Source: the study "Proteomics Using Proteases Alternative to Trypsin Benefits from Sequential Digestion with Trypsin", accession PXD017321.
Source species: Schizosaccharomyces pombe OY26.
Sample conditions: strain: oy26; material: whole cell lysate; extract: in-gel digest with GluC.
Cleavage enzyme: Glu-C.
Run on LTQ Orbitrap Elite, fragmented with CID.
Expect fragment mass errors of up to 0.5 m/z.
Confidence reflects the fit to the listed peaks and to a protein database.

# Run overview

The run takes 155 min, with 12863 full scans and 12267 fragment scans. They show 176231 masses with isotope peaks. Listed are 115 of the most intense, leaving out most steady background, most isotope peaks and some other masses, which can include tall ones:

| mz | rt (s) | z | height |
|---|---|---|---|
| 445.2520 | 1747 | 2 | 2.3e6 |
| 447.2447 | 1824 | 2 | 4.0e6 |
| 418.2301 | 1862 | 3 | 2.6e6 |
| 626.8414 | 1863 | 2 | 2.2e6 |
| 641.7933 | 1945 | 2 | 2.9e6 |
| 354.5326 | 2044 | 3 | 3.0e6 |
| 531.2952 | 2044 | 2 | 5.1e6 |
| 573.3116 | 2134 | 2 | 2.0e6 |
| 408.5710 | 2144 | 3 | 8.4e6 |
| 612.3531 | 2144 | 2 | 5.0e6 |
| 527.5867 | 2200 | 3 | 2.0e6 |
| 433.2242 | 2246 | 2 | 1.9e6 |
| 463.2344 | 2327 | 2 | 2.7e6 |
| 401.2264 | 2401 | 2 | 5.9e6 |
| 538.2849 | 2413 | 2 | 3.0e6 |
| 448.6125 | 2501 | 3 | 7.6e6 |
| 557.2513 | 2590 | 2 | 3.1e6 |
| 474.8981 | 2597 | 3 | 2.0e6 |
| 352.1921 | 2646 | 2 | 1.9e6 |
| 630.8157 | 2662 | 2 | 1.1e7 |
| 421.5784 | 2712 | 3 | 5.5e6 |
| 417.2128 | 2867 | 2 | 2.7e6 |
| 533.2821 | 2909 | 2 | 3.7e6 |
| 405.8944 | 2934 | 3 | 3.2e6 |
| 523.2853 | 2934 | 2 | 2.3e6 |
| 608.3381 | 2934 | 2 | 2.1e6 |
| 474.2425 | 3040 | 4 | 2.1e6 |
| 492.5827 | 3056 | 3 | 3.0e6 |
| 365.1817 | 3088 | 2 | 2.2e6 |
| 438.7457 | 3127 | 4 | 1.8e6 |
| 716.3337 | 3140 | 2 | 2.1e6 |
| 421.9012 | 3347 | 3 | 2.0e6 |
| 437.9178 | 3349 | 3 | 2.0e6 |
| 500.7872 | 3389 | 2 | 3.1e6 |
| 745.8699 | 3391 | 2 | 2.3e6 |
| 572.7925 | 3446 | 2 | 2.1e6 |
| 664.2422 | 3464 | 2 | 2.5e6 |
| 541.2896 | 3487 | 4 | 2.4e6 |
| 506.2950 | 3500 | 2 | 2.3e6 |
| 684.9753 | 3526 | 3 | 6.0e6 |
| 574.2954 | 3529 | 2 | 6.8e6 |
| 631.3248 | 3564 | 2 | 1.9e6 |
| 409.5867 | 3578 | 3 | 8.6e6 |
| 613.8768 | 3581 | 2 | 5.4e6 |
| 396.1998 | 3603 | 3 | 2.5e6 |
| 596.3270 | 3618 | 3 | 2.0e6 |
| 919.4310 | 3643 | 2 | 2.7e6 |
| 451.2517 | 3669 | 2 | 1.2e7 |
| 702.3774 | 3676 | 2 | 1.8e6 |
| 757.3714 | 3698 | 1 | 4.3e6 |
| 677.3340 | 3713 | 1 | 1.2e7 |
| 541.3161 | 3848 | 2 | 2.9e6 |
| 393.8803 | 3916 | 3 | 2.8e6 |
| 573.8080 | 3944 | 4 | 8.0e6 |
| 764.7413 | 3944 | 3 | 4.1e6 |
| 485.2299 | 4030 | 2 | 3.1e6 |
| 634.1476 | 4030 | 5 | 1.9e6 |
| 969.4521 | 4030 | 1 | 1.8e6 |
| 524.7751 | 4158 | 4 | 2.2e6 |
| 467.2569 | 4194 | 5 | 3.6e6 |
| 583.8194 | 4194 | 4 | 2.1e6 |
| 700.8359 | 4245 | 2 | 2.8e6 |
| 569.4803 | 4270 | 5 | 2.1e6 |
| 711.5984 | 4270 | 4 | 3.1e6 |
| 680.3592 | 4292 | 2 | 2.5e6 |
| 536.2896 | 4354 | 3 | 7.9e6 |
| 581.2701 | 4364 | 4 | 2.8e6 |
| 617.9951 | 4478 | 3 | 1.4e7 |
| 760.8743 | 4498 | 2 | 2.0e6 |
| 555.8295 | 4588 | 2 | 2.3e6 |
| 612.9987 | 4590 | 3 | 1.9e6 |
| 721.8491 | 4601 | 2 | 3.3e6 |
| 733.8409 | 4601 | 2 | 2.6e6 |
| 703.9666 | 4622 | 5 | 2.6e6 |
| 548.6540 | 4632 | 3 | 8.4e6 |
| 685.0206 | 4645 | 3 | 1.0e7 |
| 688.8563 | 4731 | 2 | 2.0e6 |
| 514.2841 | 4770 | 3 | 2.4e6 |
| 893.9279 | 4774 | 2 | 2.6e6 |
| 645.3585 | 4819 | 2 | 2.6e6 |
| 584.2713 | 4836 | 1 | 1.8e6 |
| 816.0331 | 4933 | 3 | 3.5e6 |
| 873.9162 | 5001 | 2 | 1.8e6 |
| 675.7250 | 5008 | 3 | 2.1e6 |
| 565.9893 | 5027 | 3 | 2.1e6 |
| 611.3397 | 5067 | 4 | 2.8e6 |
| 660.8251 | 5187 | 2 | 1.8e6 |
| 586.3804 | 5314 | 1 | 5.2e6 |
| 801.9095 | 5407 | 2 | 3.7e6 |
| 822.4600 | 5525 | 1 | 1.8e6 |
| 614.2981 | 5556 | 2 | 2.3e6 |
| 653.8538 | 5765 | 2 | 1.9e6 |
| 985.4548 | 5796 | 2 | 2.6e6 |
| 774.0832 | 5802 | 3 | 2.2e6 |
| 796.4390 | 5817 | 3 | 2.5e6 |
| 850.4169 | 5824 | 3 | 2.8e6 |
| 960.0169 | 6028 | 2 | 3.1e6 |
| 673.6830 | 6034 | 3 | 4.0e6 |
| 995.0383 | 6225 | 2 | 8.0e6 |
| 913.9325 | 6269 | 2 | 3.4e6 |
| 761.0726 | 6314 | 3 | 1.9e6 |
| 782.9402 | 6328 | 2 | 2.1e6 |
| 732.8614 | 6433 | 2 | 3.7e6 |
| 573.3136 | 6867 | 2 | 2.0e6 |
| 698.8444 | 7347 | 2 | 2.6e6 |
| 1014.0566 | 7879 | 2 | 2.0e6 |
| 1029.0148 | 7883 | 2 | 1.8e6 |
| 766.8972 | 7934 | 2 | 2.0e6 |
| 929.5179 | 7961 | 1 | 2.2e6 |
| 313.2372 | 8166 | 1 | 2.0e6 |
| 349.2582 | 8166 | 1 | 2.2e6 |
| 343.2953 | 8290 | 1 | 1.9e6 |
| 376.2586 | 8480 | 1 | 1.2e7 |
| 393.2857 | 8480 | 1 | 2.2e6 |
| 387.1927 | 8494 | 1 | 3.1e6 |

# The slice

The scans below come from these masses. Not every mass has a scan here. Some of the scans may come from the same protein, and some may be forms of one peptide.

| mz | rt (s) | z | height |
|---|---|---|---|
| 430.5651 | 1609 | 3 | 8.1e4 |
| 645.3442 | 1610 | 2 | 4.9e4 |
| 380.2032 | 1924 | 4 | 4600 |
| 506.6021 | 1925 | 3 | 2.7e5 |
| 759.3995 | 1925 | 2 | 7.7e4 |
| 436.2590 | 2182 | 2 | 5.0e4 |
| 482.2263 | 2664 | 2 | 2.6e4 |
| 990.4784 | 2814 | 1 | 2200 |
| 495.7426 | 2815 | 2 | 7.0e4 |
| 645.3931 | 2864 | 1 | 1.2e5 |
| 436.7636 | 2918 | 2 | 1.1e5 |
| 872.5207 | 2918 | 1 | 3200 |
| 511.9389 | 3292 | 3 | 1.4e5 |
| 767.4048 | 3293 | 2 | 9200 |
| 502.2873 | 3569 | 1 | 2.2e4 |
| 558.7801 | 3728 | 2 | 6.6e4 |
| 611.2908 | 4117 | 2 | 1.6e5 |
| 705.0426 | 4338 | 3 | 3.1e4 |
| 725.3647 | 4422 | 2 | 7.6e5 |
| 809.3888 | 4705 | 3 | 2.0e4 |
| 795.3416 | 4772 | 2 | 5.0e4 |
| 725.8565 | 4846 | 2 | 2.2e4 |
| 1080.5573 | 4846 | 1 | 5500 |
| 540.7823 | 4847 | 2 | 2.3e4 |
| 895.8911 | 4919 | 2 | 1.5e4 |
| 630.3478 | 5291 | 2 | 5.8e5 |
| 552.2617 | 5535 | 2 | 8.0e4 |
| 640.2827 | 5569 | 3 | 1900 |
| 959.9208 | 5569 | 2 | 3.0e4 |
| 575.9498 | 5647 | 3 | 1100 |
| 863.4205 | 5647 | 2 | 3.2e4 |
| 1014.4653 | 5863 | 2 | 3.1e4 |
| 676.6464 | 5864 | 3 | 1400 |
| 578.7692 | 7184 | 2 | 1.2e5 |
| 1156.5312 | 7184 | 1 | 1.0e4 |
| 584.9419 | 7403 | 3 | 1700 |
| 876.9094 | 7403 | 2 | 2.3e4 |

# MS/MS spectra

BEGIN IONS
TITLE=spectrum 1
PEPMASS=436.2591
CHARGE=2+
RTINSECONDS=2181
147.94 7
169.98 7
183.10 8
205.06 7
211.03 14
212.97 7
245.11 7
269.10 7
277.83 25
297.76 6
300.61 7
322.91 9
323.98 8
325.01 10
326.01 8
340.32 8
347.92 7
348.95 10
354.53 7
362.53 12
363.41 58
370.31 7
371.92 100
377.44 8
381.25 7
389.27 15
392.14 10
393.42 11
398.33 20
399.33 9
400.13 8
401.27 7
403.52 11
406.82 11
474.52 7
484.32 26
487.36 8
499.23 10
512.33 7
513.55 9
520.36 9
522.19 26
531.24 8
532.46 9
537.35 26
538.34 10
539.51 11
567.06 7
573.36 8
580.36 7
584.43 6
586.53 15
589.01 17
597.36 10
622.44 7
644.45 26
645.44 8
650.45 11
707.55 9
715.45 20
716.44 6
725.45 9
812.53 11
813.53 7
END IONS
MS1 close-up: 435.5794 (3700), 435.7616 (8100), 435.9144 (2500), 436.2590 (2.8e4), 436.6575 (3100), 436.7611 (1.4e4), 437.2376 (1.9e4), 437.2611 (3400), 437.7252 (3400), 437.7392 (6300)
Suggested sequence: RAAVRLGE
Certainty: 99%
Also possible: none close
Interpreted peaks:
mz,ion
537.35,b5-NH3
644.45,y6
398.33,b4
715.45,y7
211.03,b2-NH3
650.45,b6-NH3
538.34,b5-NH3 isotope
322.91,y6^2+
707.55,b7-NH3
573.36,y5
645.44,y6 isotope
205.06,y2
370.31,a4
147.94,y1
381.25,b4-NH3
716.44,y7 isotope

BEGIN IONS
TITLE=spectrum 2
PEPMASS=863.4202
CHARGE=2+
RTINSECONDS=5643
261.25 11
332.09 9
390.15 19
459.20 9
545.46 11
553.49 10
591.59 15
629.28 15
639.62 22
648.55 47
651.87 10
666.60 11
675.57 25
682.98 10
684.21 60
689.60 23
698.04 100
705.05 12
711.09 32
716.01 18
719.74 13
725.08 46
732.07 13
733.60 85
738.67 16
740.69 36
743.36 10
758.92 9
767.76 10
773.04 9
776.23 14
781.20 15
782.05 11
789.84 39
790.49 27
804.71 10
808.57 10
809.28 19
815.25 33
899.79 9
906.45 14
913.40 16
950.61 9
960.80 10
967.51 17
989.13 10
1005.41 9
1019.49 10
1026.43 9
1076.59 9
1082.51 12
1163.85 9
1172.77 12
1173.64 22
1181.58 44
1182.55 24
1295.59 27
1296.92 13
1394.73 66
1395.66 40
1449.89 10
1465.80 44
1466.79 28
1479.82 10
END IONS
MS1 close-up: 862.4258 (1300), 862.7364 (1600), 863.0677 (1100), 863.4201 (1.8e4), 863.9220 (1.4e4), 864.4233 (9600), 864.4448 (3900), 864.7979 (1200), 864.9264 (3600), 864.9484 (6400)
Suggested sequence: FELYGKNDDVNVALE
Certainty: 99%
Also possible: none close
Interpreted peaks:
mz,ion
698.04,b12^2+
733.60,b13^2+
1394.73,b12
648.55,b11^2+
1465.80,b13
1181.58,b10
1395.66,b12 isotope
789.84,y14^2+ or b14^2+
1466.79,b13 isotope
1295.59,b11
1182.55,b10 isotope
1173.64,y11
390.15,b3
967.51,b8
1082.51,b9
261.25,y2
545.46,y5
1449.89,y13
332.09,y3

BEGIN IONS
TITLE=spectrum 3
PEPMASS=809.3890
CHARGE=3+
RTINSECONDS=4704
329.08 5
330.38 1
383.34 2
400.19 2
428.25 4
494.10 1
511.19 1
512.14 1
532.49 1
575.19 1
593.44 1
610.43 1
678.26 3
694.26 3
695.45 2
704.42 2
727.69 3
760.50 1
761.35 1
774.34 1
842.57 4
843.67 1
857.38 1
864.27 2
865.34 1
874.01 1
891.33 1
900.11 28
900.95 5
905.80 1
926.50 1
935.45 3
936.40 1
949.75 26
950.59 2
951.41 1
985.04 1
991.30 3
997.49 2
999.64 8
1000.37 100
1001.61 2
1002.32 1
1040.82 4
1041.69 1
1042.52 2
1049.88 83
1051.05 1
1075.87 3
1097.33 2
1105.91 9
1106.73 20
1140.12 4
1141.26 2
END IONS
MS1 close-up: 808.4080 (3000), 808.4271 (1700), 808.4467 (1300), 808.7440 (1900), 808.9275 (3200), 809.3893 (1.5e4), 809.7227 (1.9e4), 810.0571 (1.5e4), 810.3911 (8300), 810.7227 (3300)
Suggested sequence: TNIVTVDDDVYQKAC[Carbamidomethyl]IRSAEE
Certainty: 99%
Also possible: none close
Interpreted peaks:
mz,ion
1000.37,y17^2+
1049.88,y18^2+
900.11,y15^2+
949.75,y16^2+
1105.91,y19^2+
329.08,b3
842.57,y14^2+
428.25,b4
1140.12,b20^2+
727.69,y12^2+
678.26,y11^2+
1075.87,b19^2+
935.45,y8
864.27,y7
936.40,y8 isotope
865.34,y7 isotope

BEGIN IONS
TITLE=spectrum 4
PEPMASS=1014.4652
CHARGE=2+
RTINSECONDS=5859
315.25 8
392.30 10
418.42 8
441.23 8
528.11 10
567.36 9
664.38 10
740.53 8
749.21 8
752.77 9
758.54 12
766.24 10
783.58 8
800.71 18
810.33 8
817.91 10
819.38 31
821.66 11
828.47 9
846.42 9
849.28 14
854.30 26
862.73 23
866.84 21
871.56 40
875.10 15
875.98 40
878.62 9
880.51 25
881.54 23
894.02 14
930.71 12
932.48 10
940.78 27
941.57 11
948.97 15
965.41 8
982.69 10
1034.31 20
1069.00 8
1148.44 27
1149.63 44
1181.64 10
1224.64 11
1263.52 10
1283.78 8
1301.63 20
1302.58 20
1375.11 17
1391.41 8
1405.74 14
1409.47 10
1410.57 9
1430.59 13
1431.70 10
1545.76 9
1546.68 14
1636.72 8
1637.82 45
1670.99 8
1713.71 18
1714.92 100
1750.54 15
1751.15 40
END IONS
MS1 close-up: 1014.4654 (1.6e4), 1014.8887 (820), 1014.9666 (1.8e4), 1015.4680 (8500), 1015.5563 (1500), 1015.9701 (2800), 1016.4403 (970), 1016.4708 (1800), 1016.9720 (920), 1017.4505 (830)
Suggested sequence: NTVPADPANPDSTEQVLME
Certainty: 90%
Also possible: none close
Interpreted peaks:
mz,ion
1148.44,y10
880.51,b9
1034.31,y9-NH3
1713.71,y16
849.28,y7
1430.59,y13
1431.70,y13 isotope
1263.52,b13-NH3
392.30,y3
1409.47,b14
766.24,b8
1410.57,b14 isotope
1545.76,y14
749.21,b8-NH3
1391.41,b14-H2O
1636.72,b16
315.25,b3

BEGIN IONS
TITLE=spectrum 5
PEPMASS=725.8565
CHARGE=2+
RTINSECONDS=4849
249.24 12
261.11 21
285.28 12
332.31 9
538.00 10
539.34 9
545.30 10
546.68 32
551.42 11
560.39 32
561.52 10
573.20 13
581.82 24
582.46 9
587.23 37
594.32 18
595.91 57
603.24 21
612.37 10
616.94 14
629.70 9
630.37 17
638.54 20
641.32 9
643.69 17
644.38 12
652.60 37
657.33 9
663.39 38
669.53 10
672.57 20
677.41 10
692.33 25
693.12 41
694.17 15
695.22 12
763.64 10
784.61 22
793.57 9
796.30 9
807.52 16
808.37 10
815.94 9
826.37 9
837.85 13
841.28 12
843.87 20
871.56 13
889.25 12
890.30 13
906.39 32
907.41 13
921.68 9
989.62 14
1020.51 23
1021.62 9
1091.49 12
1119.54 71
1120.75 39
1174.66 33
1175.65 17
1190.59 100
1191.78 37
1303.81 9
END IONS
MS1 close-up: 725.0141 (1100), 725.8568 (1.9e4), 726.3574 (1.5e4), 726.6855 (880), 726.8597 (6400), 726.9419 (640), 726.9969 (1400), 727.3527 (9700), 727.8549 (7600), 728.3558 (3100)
Relative to scan 2, the neutral mass is about 275.13 Da lighter. Shared peaks include scan 2's y2, y3 and y5. Shifted by that mass: that scan's b8 to 692.33 (b6 here), b10 to 906.39 (b8 here), b11 to 1020.51 (b9 here), b12 to 1119.54 (b10 here), b13 to 1190.59 (b11 here).
Suggested sequence: LYGKN[Deamidated]DDVNVALE
Certainty: 90%
Also possible: none close
Interpreted peaks:
mz,ion
1190.59,b11
1119.54,b10
595.91,b11^2+
1191.78,b11 isotope
652.60,b12^2+
1174.66,y11
560.39,b10^2+ or b5-NH3
906.39,b8
692.33,b6
1020.51,b9
261.11,y2
1175.65,y11 isotope
907.41,b8 isotope
249.24,a2
644.38,y6
545.30,y5
669.53,y12^2+
332.31,y3
1021.62,b9 isotope
1303.81,b12

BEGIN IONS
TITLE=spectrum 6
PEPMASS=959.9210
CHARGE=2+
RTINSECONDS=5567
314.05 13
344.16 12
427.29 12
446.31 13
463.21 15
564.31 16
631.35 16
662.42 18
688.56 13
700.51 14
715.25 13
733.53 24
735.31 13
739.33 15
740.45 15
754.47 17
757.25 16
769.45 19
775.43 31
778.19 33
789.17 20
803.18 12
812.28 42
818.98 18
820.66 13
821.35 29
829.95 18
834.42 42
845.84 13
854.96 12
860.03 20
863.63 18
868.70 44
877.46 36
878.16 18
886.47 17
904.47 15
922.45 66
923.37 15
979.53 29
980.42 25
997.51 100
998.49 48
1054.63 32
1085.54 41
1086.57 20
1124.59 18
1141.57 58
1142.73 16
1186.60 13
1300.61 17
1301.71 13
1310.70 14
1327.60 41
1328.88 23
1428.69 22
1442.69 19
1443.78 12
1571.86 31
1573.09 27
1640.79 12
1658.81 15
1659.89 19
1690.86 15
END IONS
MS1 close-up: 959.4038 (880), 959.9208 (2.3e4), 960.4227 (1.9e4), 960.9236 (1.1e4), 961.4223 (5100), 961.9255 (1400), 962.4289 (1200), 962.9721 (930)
Suggested sequence: VEDFKNTYGSWDESLE
Certainty: 99%
Also possible: none close
Interpreted peaks:
mz,ion
997.51,b8
922.45,y8
1141.57,b10
998.49,b8 isotope
834.42,b7
1085.54,y9
1327.60,b11
1054.63,b9
1571.86,b13
979.53,b8-H2O
733.53,b6
1428.69,y12
1086.57,y9 isotope
1442.69,b12
829.95,b14^2+
1124.59,b10-NH3
886.47,b15^2+
1300.61,y11
1142.73,b10 isotope
1690.86,y14
923.37,y8 isotope
1658.81,b14
463.21,a4
904.47,y8-H2O
1310.70,b11-NH3
1301.71,y11 isotope
1186.60,y10
845.84,y14^2+
1443.78,b12 isotope
1640.79,b14-H2O
344.16,b3

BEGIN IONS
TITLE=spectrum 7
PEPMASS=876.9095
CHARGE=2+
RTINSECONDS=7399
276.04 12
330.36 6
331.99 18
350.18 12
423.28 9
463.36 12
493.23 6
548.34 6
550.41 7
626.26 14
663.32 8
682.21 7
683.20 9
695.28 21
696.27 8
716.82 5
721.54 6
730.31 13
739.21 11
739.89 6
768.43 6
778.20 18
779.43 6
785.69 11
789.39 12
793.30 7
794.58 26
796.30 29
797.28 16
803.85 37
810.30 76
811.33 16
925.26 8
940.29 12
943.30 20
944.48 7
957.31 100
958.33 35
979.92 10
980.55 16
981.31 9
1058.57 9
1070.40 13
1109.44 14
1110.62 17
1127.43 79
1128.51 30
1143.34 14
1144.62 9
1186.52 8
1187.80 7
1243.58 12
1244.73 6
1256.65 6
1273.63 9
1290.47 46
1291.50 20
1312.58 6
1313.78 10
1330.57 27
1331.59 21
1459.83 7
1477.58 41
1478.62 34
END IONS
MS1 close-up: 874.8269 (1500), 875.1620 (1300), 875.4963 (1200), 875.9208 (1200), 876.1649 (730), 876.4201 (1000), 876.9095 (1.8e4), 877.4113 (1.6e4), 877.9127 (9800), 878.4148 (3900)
Suggested sequence: DSFLYGLFDKGSFQE
Certainty: 99%
Also possible: none close
Interpreted peaks:
mz,ion
957.31,y8
1127.43,y10
810.30,y7
1290.47,y11
1477.58,b13
803.85,b14^2+
958.33,y8 isotope
1478.62,b13 isotope
1128.51,y10 isotope
796.30,b7
1330.57,b12
695.28,y6
1331.59,b12 isotope
943.30,b8
1291.50,y11 isotope
778.20,b7-H2O
331.99,b3-H2O
811.33,y7 isotope
797.28,b7 isotope
626.26,b5
1109.44,y10-H2O
1070.40,y9
350.18,b3
1243.58,b11
276.04,y2
940.29,y8-NH3
683.20,b6
423.28,y3
696.27,y6 isotope
1186.52,b10
925.26,b8-H2O
944.48,b8 isotope
793.30,y7-NH3
1244.73,b11 isotope
493.23,y4-NH3
768.43,a7
1312.58,b12-H2O

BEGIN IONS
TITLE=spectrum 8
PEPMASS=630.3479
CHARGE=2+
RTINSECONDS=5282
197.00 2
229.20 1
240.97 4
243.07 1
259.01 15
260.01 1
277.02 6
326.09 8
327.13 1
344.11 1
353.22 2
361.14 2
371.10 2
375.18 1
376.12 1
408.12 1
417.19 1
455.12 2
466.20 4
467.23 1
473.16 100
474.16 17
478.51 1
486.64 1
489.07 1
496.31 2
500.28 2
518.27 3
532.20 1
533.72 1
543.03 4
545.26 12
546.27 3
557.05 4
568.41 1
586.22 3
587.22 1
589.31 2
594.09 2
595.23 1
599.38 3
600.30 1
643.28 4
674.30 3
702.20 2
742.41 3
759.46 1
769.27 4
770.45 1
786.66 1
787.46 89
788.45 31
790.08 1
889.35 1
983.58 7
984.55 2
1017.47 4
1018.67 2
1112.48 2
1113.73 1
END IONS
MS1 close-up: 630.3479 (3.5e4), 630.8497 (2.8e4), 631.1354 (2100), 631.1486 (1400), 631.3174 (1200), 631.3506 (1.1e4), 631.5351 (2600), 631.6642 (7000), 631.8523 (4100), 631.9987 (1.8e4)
Suggested sequence: LEKFVGIPVEE
Certainty: 99%
Also possible: none close
Interpreted peaks:
mz,ion
473.16,y4
787.46,b7
788.45,b7 isotope
474.16,y4 isotope
259.01,y2-H2O
983.58,b9
277.02,y2
643.28,y6
1017.47,y9
769.27,b7-H2O
518.27,b4
586.22,y5
742.41,y7
599.38,b5-H2O
674.30,b6
1112.48,b10
455.12,y4-H2O
984.55,b9 isotope
1018.67,y9 isotope
587.22,y5 isotope

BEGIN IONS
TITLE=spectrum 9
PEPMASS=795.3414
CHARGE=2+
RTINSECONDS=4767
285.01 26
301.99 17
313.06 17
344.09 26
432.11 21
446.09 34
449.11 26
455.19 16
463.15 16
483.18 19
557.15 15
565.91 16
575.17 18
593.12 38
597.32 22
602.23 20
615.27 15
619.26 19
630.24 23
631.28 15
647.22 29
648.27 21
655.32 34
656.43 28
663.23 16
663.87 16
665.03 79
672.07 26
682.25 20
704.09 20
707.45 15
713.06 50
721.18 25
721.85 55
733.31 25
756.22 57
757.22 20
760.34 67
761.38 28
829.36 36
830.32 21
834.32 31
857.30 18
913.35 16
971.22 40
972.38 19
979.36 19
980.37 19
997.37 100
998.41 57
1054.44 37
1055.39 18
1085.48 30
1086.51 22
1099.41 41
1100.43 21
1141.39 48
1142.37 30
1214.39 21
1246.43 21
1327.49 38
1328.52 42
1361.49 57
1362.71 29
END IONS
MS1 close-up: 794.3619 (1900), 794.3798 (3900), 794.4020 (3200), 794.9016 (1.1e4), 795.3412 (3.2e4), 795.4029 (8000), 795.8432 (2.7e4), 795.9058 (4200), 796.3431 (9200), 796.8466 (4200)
Relative to scan 6, the neutral mass is about 329.16 Da lighter. Shared peaks include that scan's b3, b6, b7, b8, b9, b10 and b11. Shifted by that mass, divided by the ion's charge: that scan's b15^2+ to 721.85 (b12^2+ here), y8 to 593.12 (y5 here), y9 to 756.22 (y6 here), y10 to 857.30 (y7 here), y11 to 971.22 (y8 here).
Suggested sequence: VEDFKNTYGSWDE
Certainty: 99%
Also possible: none close
Interpreted peaks:
mz,ion
997.37,b8
998.41,b8 isotope
1361.49,y11
756.22,y6
721.85,b12^2+
1141.39,b10
1099.41,y9
971.22,y8
1327.49,b11
593.12,y5
1054.44,b9
834.32,b7
1142.37,b10 isotope
449.11,y3
344.09,b3
733.31,b6
432.11,y3-NH3
1100.43,y9 isotope
1246.43,y10
757.22,y6 isotope
602.23,b5-NH3
980.37,b8-NH3
619.26,b5
972.38,y8 isotope
979.36,b8-H2O
575.17,y5-H2O
1055.39,b9 isotope
857.30,y7
463.15,a4

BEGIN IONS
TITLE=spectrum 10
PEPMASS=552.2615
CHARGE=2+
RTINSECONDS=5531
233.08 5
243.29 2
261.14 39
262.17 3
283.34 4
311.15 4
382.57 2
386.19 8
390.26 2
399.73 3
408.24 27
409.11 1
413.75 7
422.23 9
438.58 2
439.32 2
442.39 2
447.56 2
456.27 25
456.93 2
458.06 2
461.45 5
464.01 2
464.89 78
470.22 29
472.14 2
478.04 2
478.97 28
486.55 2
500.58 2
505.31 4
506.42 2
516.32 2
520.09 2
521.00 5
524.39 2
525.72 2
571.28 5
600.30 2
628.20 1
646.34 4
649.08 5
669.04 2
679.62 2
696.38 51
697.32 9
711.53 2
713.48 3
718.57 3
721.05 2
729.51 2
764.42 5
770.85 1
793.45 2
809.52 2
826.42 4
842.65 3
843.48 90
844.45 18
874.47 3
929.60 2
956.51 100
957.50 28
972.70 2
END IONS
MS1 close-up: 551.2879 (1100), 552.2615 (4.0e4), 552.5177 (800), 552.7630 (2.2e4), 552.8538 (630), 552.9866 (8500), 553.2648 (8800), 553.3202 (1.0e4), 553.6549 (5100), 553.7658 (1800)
Suggested sequence: NDRFYFLE
Certainty: 99%
Also possible: none close
Interpreted peaks:
mz,ion
956.51,b7
843.48,b6
696.38,b5
261.14,y2
470.22,b7-NH3^2+ or b7-H2O^2+
478.97,b7^2+
957.50,b7 isotope
408.24,y3
844.45,b6 isotope
422.23,b6^2+
697.32,b5 isotope
386.19,b3
571.28,y4
505.31,a4
826.42,b6-NH3
874.47,y6
409.11,y3 isotope

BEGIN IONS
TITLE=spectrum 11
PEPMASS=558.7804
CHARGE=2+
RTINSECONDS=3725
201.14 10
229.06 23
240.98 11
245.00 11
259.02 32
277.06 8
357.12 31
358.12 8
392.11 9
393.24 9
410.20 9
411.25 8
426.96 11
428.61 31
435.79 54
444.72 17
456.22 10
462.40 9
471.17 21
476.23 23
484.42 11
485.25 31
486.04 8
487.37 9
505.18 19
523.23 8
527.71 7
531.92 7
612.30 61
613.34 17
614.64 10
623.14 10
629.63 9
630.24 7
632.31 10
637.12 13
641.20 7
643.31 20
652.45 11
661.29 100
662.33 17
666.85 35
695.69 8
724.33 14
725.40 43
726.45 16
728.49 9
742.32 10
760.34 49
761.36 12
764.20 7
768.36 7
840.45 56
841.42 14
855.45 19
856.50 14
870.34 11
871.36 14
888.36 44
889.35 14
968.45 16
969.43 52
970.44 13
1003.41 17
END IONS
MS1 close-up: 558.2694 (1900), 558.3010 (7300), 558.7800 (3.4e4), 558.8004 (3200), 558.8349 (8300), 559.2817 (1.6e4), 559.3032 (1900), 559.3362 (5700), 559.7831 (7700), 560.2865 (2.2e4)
Suggested sequence: LDQVRIDEE
Certainty: 99%
Also possible: none close
Interpreted peaks:
mz,ion
661.29,y5
612.30,b5
840.45,b7
969.43,b8
760.34,y6
888.36,y7
725.40,b6
259.02,y2-H2O
485.25,b8^2+
357.12,b3
229.06,b2
505.18,y4
444.72,y7^2+
662.33,y5 isotope
1003.41,y8
613.34,b5 isotope
726.45,b6 isotope
841.42,b7 isotope
889.35,y7 isotope
871.36,y7-NH3
970.44,b8 isotope
761.36,y6 isotope
870.34,y7-H2O
742.32,y6-H2O
456.22,b4
201.14,a2
392.11,y3
358.12,b3 isotope
277.06,y2

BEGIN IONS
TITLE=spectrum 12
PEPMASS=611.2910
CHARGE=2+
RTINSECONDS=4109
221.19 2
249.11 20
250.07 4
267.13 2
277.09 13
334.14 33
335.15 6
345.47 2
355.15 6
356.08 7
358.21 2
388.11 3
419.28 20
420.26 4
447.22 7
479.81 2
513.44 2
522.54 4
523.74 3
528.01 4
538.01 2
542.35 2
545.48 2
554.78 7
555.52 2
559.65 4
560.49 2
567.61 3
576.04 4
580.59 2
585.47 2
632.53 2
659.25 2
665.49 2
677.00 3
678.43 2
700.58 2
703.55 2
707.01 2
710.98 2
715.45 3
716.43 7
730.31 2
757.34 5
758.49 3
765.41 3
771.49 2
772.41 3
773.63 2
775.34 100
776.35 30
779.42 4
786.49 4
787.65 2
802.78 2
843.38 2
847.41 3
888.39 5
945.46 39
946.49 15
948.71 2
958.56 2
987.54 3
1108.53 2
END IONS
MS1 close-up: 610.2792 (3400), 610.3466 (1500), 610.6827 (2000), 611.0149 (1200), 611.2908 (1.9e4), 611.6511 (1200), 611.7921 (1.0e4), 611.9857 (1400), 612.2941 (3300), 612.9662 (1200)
Suggested sequence: LYGLPRDGDSE
Certainty: 99%
Also possible: none close
Interpreted peaks:
mz,ion
775.34,y7
945.46,y9
334.14,b3
776.35,y7 isotope
249.11,a2
419.28,a4
946.49,y9 isotope
277.09,b2
554.78,y10^2+
447.22,b4
757.34,y7-H2O
888.39,y8
388.11,y7^2+
758.49,y7-H2O isotope
987.54,b9
1108.53,y10

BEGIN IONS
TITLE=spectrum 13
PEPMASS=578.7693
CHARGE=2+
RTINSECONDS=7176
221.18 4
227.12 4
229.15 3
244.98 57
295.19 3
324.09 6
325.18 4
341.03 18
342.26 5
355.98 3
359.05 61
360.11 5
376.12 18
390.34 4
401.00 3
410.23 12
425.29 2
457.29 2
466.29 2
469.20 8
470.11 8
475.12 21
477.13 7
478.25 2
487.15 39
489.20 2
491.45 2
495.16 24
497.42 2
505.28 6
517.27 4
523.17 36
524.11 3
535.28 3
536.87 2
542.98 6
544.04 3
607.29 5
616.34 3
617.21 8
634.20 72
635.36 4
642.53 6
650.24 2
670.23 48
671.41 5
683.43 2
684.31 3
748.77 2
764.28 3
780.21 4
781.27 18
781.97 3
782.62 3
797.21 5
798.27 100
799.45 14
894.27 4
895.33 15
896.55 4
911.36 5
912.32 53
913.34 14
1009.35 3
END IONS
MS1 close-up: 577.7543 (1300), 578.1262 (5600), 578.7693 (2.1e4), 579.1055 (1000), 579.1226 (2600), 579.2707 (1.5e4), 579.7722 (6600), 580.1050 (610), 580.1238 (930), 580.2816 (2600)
Suggested sequence: IDFFFQNPE
Certainty: 99%
Also possible: none close
Interpreted peaks:
mz,ion
798.27,b6
634.20,y5
359.05,y3
244.98,y2
912.32,b7
670.23,b5
487.15,y4
523.17,b4
495.16,a4
341.03,y3-H2O
781.27,y6
376.12,b3
895.33,b7-NH3
799.45,b6 isotope
913.34,b7 isotope
617.21,y5-NH3
469.20,y4-H2O
671.41,b5 isotope
360.11,y3 isotope
911.36,y7-NH3
635.36,y5 isotope
780.21,b6-H2O
894.27,b7-H2O
764.28,y6-NH3
229.15,b2
1009.35,b8
524.11,b4 isotope

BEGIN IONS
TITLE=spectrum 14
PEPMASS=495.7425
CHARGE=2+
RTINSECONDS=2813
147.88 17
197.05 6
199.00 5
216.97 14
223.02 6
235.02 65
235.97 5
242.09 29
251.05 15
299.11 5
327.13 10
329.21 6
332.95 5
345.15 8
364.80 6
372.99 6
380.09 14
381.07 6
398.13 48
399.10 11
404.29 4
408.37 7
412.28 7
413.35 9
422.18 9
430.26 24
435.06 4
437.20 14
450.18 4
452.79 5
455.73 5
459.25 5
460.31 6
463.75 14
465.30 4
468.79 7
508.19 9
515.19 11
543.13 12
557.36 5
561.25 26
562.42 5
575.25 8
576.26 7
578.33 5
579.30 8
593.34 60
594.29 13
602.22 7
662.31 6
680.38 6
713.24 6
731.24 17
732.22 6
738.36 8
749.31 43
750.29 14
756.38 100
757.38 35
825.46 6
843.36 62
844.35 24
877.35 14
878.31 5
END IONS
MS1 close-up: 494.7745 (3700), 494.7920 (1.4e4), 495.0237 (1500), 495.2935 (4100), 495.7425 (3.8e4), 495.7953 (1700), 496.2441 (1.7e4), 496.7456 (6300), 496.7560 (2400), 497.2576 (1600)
Suggested sequence: LKSTYYSE
Certainty: 99%
Also possible: none close
Interpreted peaks:
mz,ion
756.38,b6
235.02,y2
843.36,b7
593.34,b5
398.13,y3
749.31,y6
757.38,b6 isotope
242.09,b2
561.25,y4
844.35,b7 isotope
430.26,b4
731.24,y6-H2O
216.97,y2-H2O
380.09,y3-H2O
877.35,y7
750.29,y6 isotope
594.29,b5 isotope
399.10,y3 isotope
422.18,b7^2+
738.36,b6-H2O
575.25,b5-H2O
412.28,b4-H2O
825.46,b7-H2O
662.31,y5
329.21,b3
732.22,y6-H2O isotope
562.42,y4 isotope
878.31,y7 isotope

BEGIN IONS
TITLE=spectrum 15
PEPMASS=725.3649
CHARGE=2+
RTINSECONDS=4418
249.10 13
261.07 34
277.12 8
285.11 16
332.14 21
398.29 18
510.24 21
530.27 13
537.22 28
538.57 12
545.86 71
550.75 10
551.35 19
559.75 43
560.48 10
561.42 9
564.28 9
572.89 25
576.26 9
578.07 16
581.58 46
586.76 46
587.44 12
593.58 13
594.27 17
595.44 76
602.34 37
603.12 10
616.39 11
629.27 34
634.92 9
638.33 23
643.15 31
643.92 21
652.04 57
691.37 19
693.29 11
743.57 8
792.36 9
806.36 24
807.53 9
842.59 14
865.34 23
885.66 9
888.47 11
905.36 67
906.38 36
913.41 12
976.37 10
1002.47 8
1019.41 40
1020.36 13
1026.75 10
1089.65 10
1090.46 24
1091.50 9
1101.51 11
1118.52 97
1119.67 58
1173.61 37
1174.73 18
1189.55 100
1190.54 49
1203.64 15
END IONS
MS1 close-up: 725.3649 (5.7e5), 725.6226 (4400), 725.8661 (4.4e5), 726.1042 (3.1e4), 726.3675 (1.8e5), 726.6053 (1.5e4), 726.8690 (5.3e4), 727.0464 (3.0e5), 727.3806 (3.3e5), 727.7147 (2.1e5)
Relative to scan 5, this peptide measures about 0.98 Da lighter. Recurring here: that scan's b11^2+, y2 and y3.
Suggested sequence: LYGKNDDVNVALE
Certainty: 99%
Also possible: none close
Interpreted peaks:
mz,ion
1189.55,b11
1118.52,b10
595.44,b11^2+
905.36,b8
1119.67,b10 isotope
652.04,b12^2+
1190.54,b11 isotope
559.75,b10^2+
1019.41,b9
1173.61,y11
906.38,b8 isotope
261.07,y2
806.36,b7
510.24,b9^2+
332.14,y3
691.37,b6
1174.73,y11 isotope
249.10,a2
1020.36,b9 isotope
587.44,y11^2+
888.47,b8-NH3
1101.51,b10-NH3
576.26,b5
807.53,b7 isotope
1002.47,b9-NH3
277.12,b2

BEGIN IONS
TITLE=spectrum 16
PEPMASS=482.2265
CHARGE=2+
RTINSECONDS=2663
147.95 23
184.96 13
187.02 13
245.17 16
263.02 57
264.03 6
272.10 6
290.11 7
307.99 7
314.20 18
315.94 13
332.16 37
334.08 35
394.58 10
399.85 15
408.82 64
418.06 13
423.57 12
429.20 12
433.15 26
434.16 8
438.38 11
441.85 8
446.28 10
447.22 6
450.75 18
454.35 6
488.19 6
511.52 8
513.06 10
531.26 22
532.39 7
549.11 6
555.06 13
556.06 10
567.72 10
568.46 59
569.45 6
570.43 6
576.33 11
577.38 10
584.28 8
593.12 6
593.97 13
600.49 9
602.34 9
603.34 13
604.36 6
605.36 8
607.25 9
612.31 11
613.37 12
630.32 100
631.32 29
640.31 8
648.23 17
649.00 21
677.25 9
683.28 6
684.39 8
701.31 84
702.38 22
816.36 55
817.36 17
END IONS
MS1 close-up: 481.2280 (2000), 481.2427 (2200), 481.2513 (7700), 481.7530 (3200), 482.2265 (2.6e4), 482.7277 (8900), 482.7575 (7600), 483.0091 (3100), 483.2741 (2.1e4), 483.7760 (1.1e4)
Suggested sequence: C[Carbamidomethyl]KELVADE
Certainty: 99%
Also possible: none close
Interpreted peaks:
mz,ion
630.32,b5
701.31,b6
408.82,b7^2+
263.02,y2
816.36,b7
334.08,y3
631.32,b5 isotope
433.15,y4
147.95,y1
531.26,b4
702.38,b6 isotope
817.36,b7 isotope
418.06,b3
612.31,b5-H2O
684.39,b6-NH3
434.16,y4 isotope
532.39,b4 isotope
272.10,b2-NH3
683.28,b6-H2O

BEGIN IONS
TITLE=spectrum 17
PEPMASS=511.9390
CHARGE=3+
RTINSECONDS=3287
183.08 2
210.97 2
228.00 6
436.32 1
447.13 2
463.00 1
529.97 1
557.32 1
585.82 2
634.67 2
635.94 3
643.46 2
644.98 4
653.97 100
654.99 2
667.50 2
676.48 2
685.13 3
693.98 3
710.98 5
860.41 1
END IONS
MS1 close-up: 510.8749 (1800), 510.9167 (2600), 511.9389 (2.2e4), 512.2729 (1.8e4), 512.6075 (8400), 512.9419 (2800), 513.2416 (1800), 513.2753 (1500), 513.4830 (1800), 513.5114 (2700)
Suggested sequence: LNPRLQVEHPTTE
Certainty: 90%
Also possible: none close
Interpreted peaks:
mz,ion
653.97,y11^2+
228.00,b2
710.98,y12^2+
644.98,y11-H2O^2+
685.13,b12-H2O^2+
693.98,b12^2+
643.46,b11^2+

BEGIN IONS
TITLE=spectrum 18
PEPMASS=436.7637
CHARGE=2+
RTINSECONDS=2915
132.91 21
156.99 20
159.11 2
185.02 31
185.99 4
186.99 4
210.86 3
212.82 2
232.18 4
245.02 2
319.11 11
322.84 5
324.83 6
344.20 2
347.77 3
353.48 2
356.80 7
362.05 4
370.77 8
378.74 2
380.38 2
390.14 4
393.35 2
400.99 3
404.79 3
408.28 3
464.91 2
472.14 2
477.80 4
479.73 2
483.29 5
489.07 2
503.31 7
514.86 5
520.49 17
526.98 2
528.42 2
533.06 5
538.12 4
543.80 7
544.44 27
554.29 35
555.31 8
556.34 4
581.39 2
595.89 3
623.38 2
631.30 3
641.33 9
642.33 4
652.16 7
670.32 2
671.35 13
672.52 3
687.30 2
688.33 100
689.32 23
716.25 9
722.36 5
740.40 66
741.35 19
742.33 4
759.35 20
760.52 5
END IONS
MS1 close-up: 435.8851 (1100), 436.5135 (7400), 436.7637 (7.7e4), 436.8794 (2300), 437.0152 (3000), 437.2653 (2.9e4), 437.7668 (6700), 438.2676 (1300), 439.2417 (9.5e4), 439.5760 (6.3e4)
Suggested sequence: LAGKLASVN
Certainty: 99%
Also possible: none close
Interpreted peaks:
mz,ion
688.33,y7
740.40,b8
554.29,b6
185.02,b2
689.32,y7 isotope
132.91,y1
759.35,y8
156.99,a2
671.35,y7-NH3
319.11,y3
641.33,b7
555.31,b6 isotope
503.31,y5
483.29,b5
722.36,b8-H2O
760.52,y8 isotope
390.14,y4
232.18,y2
642.33,b7 isotope
672.52,y7-NH3 isotope
631.30,y6
670.32,y7-H2O
623.38,b7-H2O

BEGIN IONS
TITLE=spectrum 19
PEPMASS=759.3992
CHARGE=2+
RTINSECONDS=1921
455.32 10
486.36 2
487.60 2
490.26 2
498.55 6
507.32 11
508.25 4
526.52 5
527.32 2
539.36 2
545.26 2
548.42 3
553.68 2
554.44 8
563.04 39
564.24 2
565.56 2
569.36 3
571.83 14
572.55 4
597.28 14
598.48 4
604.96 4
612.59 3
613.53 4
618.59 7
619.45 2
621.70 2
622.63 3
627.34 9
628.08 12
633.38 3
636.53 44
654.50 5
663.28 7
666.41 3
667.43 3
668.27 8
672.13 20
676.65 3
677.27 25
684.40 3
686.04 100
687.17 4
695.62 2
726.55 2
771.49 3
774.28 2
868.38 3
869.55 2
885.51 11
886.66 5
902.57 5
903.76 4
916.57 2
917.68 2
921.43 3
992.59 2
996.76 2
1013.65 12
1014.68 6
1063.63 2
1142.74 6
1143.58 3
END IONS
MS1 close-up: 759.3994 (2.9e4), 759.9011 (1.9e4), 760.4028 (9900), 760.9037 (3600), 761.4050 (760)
Suggested sequence: GRLKAASSNKEEVE
Certainty: 99%
Also possible: none close
Interpreted peaks:
mz,ion
686.04,b13^2+
636.53,b12^2+
563.04,b11-H2O^2+
571.83,b11^2+
597.28,b6
1013.65,b10
885.51,b9
507.32,b10^2+
455.32,b4
1142.74,b11
1014.68,b10 isotope
886.66,b9 isotope
526.52,b5
569.36,a6
666.41,b7-H2O
1143.58,b11 isotope
771.49,b8
633.38,y5
684.40,b7
921.43,y8
527.32,b5 isotope

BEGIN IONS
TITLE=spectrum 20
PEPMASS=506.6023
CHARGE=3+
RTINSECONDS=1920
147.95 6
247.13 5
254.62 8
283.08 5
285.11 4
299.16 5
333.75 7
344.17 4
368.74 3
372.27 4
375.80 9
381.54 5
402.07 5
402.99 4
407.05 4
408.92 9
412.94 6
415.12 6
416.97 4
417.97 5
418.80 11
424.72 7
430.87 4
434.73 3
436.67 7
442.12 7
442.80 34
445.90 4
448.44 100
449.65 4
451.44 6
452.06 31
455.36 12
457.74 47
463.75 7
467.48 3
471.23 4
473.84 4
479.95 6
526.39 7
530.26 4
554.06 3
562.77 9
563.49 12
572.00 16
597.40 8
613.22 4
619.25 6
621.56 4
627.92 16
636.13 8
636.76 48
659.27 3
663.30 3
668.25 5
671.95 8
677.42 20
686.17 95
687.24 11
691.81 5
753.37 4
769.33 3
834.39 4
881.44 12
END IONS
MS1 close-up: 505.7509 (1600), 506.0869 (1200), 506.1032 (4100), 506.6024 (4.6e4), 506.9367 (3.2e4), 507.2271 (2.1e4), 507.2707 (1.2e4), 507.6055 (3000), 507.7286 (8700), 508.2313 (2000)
Same neutral mass as scan 19, at another charge and at about the same time. The peaks in common include scan 19's b4, b5, b6, b11^2+, b12^2+ and b13^2+.
Suggested sequence: GRLKAASSNKEEVE
Certainty: 99%
Also possible: none close
Interpreted peaks:
mz,ion
686.17,b13^2+
636.76,b12^2+
457.74,b13^3+
572.00,b11^2+
455.36,b4
562.77,b11-H2O^2+
408.92,y7-H2O^2+
597.40,b6
526.39,b5
147.95,y1
247.13,y2
834.39,y7

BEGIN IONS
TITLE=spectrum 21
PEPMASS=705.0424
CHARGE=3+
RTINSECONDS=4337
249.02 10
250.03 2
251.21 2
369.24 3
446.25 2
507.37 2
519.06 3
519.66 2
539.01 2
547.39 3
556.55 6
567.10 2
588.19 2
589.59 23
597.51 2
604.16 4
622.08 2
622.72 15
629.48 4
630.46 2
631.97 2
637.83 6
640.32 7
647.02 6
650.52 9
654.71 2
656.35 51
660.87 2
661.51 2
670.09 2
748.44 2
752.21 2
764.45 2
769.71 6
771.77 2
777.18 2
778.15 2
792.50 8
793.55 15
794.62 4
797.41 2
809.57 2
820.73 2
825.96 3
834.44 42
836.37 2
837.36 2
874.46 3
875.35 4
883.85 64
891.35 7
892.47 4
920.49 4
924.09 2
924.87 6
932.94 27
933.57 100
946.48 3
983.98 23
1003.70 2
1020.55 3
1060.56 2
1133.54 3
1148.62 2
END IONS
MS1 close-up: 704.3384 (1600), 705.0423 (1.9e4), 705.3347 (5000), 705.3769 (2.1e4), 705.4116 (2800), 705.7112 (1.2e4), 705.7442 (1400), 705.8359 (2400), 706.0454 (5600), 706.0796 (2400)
Suggested sequence: RLQKENPNILTTEEVVTE
Certainty: 98%
Also possible: none close
Interpreted peaks:
mz,ion
883.85,b15^2+
656.35,b17^3+
834.44,b14^2+
932.94,b16^2+
589.59,b15^3+
983.98,b17^2+
622.72,b16^3+
249.02,y2
1020.55,y9
547.39,b9^2+
1133.54,y10

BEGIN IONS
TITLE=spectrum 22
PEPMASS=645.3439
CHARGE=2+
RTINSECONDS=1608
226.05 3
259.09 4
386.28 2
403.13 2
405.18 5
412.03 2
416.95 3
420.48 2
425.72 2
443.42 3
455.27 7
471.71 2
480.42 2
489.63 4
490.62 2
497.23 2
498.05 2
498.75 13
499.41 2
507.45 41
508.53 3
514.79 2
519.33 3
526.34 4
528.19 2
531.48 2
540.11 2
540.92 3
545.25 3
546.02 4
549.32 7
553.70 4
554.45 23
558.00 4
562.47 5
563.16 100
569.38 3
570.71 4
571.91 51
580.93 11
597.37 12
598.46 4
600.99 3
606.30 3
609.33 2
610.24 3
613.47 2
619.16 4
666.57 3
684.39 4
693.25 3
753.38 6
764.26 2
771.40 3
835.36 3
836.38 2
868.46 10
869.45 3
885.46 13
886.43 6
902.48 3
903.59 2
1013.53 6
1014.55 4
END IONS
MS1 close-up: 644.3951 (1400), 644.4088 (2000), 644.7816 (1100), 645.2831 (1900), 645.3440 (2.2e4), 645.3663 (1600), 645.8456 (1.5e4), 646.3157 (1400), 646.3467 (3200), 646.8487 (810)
Relative to scan 19, this peptide measures about 228.11 Da lighter. Shared peaks include that scan's b5, b6, b7, b8, b9, b10, b10^2+ and b11^2+. Moved by the same mass: scan 19's y5 to 405.18 (y3 here), y8 to 693.25 (y6 here).
Suggested sequence: GRLKAASSNKEE
Certainty: 99%
Also possible: none close
Interpreted peaks:
mz,ion
571.91,b11^2+
507.45,b10^2+
498.75,b10-NH3^2+ or b10-H2O^2+
885.46,b9
597.37,b6
868.46,b9-NH3
455.27,b4
1013.53,b10
753.38,b8-H2O
886.43,b9 isotope
405.18,y3
598.46,b6 isotope
526.34,b5
1014.55,b10 isotope
684.39,b7
259.09,y2-H2O
519.33,y4
693.25,y6
606.30,y5
869.45,b9-NH3 isotope
569.38,a6
771.40,b8
835.36,y8
764.26,y7

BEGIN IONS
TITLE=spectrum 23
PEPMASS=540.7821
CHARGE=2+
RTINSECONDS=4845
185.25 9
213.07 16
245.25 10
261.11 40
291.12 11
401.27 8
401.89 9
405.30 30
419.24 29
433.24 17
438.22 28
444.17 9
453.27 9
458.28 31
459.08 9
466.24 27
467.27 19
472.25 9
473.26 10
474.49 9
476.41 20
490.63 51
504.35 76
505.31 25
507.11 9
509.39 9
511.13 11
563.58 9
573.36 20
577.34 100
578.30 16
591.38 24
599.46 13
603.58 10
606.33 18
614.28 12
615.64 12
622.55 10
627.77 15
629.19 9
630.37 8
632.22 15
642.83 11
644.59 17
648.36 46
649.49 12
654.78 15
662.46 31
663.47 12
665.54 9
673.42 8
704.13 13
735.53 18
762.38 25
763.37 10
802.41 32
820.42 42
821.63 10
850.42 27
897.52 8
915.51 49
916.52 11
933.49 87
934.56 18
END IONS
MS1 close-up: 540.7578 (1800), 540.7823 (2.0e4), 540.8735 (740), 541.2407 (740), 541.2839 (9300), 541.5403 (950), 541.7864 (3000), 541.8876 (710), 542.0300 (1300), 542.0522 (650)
Suggested sequence: LVGYASAGTIE
Certainty: 99%
Also possible: none close
Interpreted peaks:
mz,ion
577.34,y6
933.49,b10
504.35,b5
915.51,b10-H2O
648.36,y7
820.42,b9
261.11,y2
802.41,b9-H2O
662.46,b7
405.30,a4
419.24,y4
850.42,y9-H2O
505.31,b5 isotope
591.38,b6
573.36,b6-H2O
934.56,b10 isotope
433.24,b4
213.07,b2
578.30,y6 isotope
649.49,y7 isotope
663.47,b7 isotope
916.52,b10-H2O isotope
185.25,a2
472.25,y5-H2O
401.27,y4-H2O

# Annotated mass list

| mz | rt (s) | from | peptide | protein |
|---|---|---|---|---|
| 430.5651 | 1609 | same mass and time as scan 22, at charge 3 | GRLKAASSNKEE | dfr1 |
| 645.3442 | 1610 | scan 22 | GRLKAASSNKEE | dfr1 |
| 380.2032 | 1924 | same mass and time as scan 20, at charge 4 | GRLKAASSNKEEVE | dfr1 |
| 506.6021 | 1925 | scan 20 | GRLKAASSNKEEVE | dfr1 |
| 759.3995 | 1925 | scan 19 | GRLKAASSNKEEVE | dfr1 |
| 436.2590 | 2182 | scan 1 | RAAVRLGE | cut6 |
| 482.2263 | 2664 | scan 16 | C[Carbamidomethyl]KELVADE | cut6 |
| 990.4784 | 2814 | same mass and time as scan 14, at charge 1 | LKSTYYSE | cut6 |
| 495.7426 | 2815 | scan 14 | LKSTYYSE | cut6 |
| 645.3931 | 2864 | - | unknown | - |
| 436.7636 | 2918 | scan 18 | LAGKLASVN | cut6 |
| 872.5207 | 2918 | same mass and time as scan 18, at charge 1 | LAGKLASVN | cut6 |
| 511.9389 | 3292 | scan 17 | LNPRLQVEHPTTE | cut6 |
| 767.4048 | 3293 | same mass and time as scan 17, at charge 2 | LNPRLQVEHPTTE | cut6 |
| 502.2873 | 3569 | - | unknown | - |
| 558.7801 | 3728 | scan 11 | LDQVRIDEE | cut6 |
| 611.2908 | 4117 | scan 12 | LYGLPRDGDSE | cut6 |
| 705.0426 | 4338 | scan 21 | RLQKENPNILTTEEVVTE | cut6 |
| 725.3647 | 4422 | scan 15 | LYGKNDDVNVALE | dfr1 |
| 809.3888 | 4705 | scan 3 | TNIVTVDDDVYQKAC[Carbamidomethyl]IRSAEE | cut6 |
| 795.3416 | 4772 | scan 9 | VEDFKNTYGSWDE | dfr1 |
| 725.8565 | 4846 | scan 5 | LYGKN[Deamidated]DDVNVALE | dfr1 |
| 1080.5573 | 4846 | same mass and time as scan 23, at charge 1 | LVGYASAGTIE | cut6 |
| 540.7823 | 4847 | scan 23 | LVGYASAGTIE | cut6 |
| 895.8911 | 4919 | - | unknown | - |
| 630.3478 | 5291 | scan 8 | LEKFVGIPVEE | dfr1 |
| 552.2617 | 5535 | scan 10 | NDRFYFLE | cut6 |
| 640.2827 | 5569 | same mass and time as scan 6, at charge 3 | VEDFKNTYGSWDESLE | dfr1 |
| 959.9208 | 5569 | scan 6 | VEDFKNTYGSWDESLE | dfr1 |
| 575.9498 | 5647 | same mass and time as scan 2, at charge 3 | FELYGKNDDVNVALE | dfr1 |
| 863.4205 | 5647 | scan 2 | FELYGKNDDVNVALE | dfr1 |
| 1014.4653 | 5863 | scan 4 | NTVPADPANPDSTEQVLME | cut6 |
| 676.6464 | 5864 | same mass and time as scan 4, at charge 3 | NTVPADPANPDSTEQVLME | cut6 |
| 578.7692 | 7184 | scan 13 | IDFFFQNPE | cut6 |
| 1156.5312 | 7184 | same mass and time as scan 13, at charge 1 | IDFFFQNPE | cut6 |
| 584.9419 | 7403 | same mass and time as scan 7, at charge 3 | DSFLYGLFDKGSFQE | cut6 |
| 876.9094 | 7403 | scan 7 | DSFLYGLFDKGSFQE | cut6 |

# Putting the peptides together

- Scans 1, 3, 4, 7, 10, 11, 12, 13, 14, 16, 17, 18, 21 and 23: 14 peptides of Acetyl-CoA carboxylase (cut6, P78820). These scans cover residues 218-247, 357-375, 382-402, 431-450, 1580-1587, 1706-1723, 1894-1908, 1941-1959, 2233-2240 and 2272-2280 of its 2280 residues.
- Scans 2, 5, 6, 8, 9, 15, 19, 20 and 22: 7 peptides of Dihydrofolate reductase (dfr1, P36591). These scans cover residues 78-93, 415-439 and 442-456 of its 461 residues.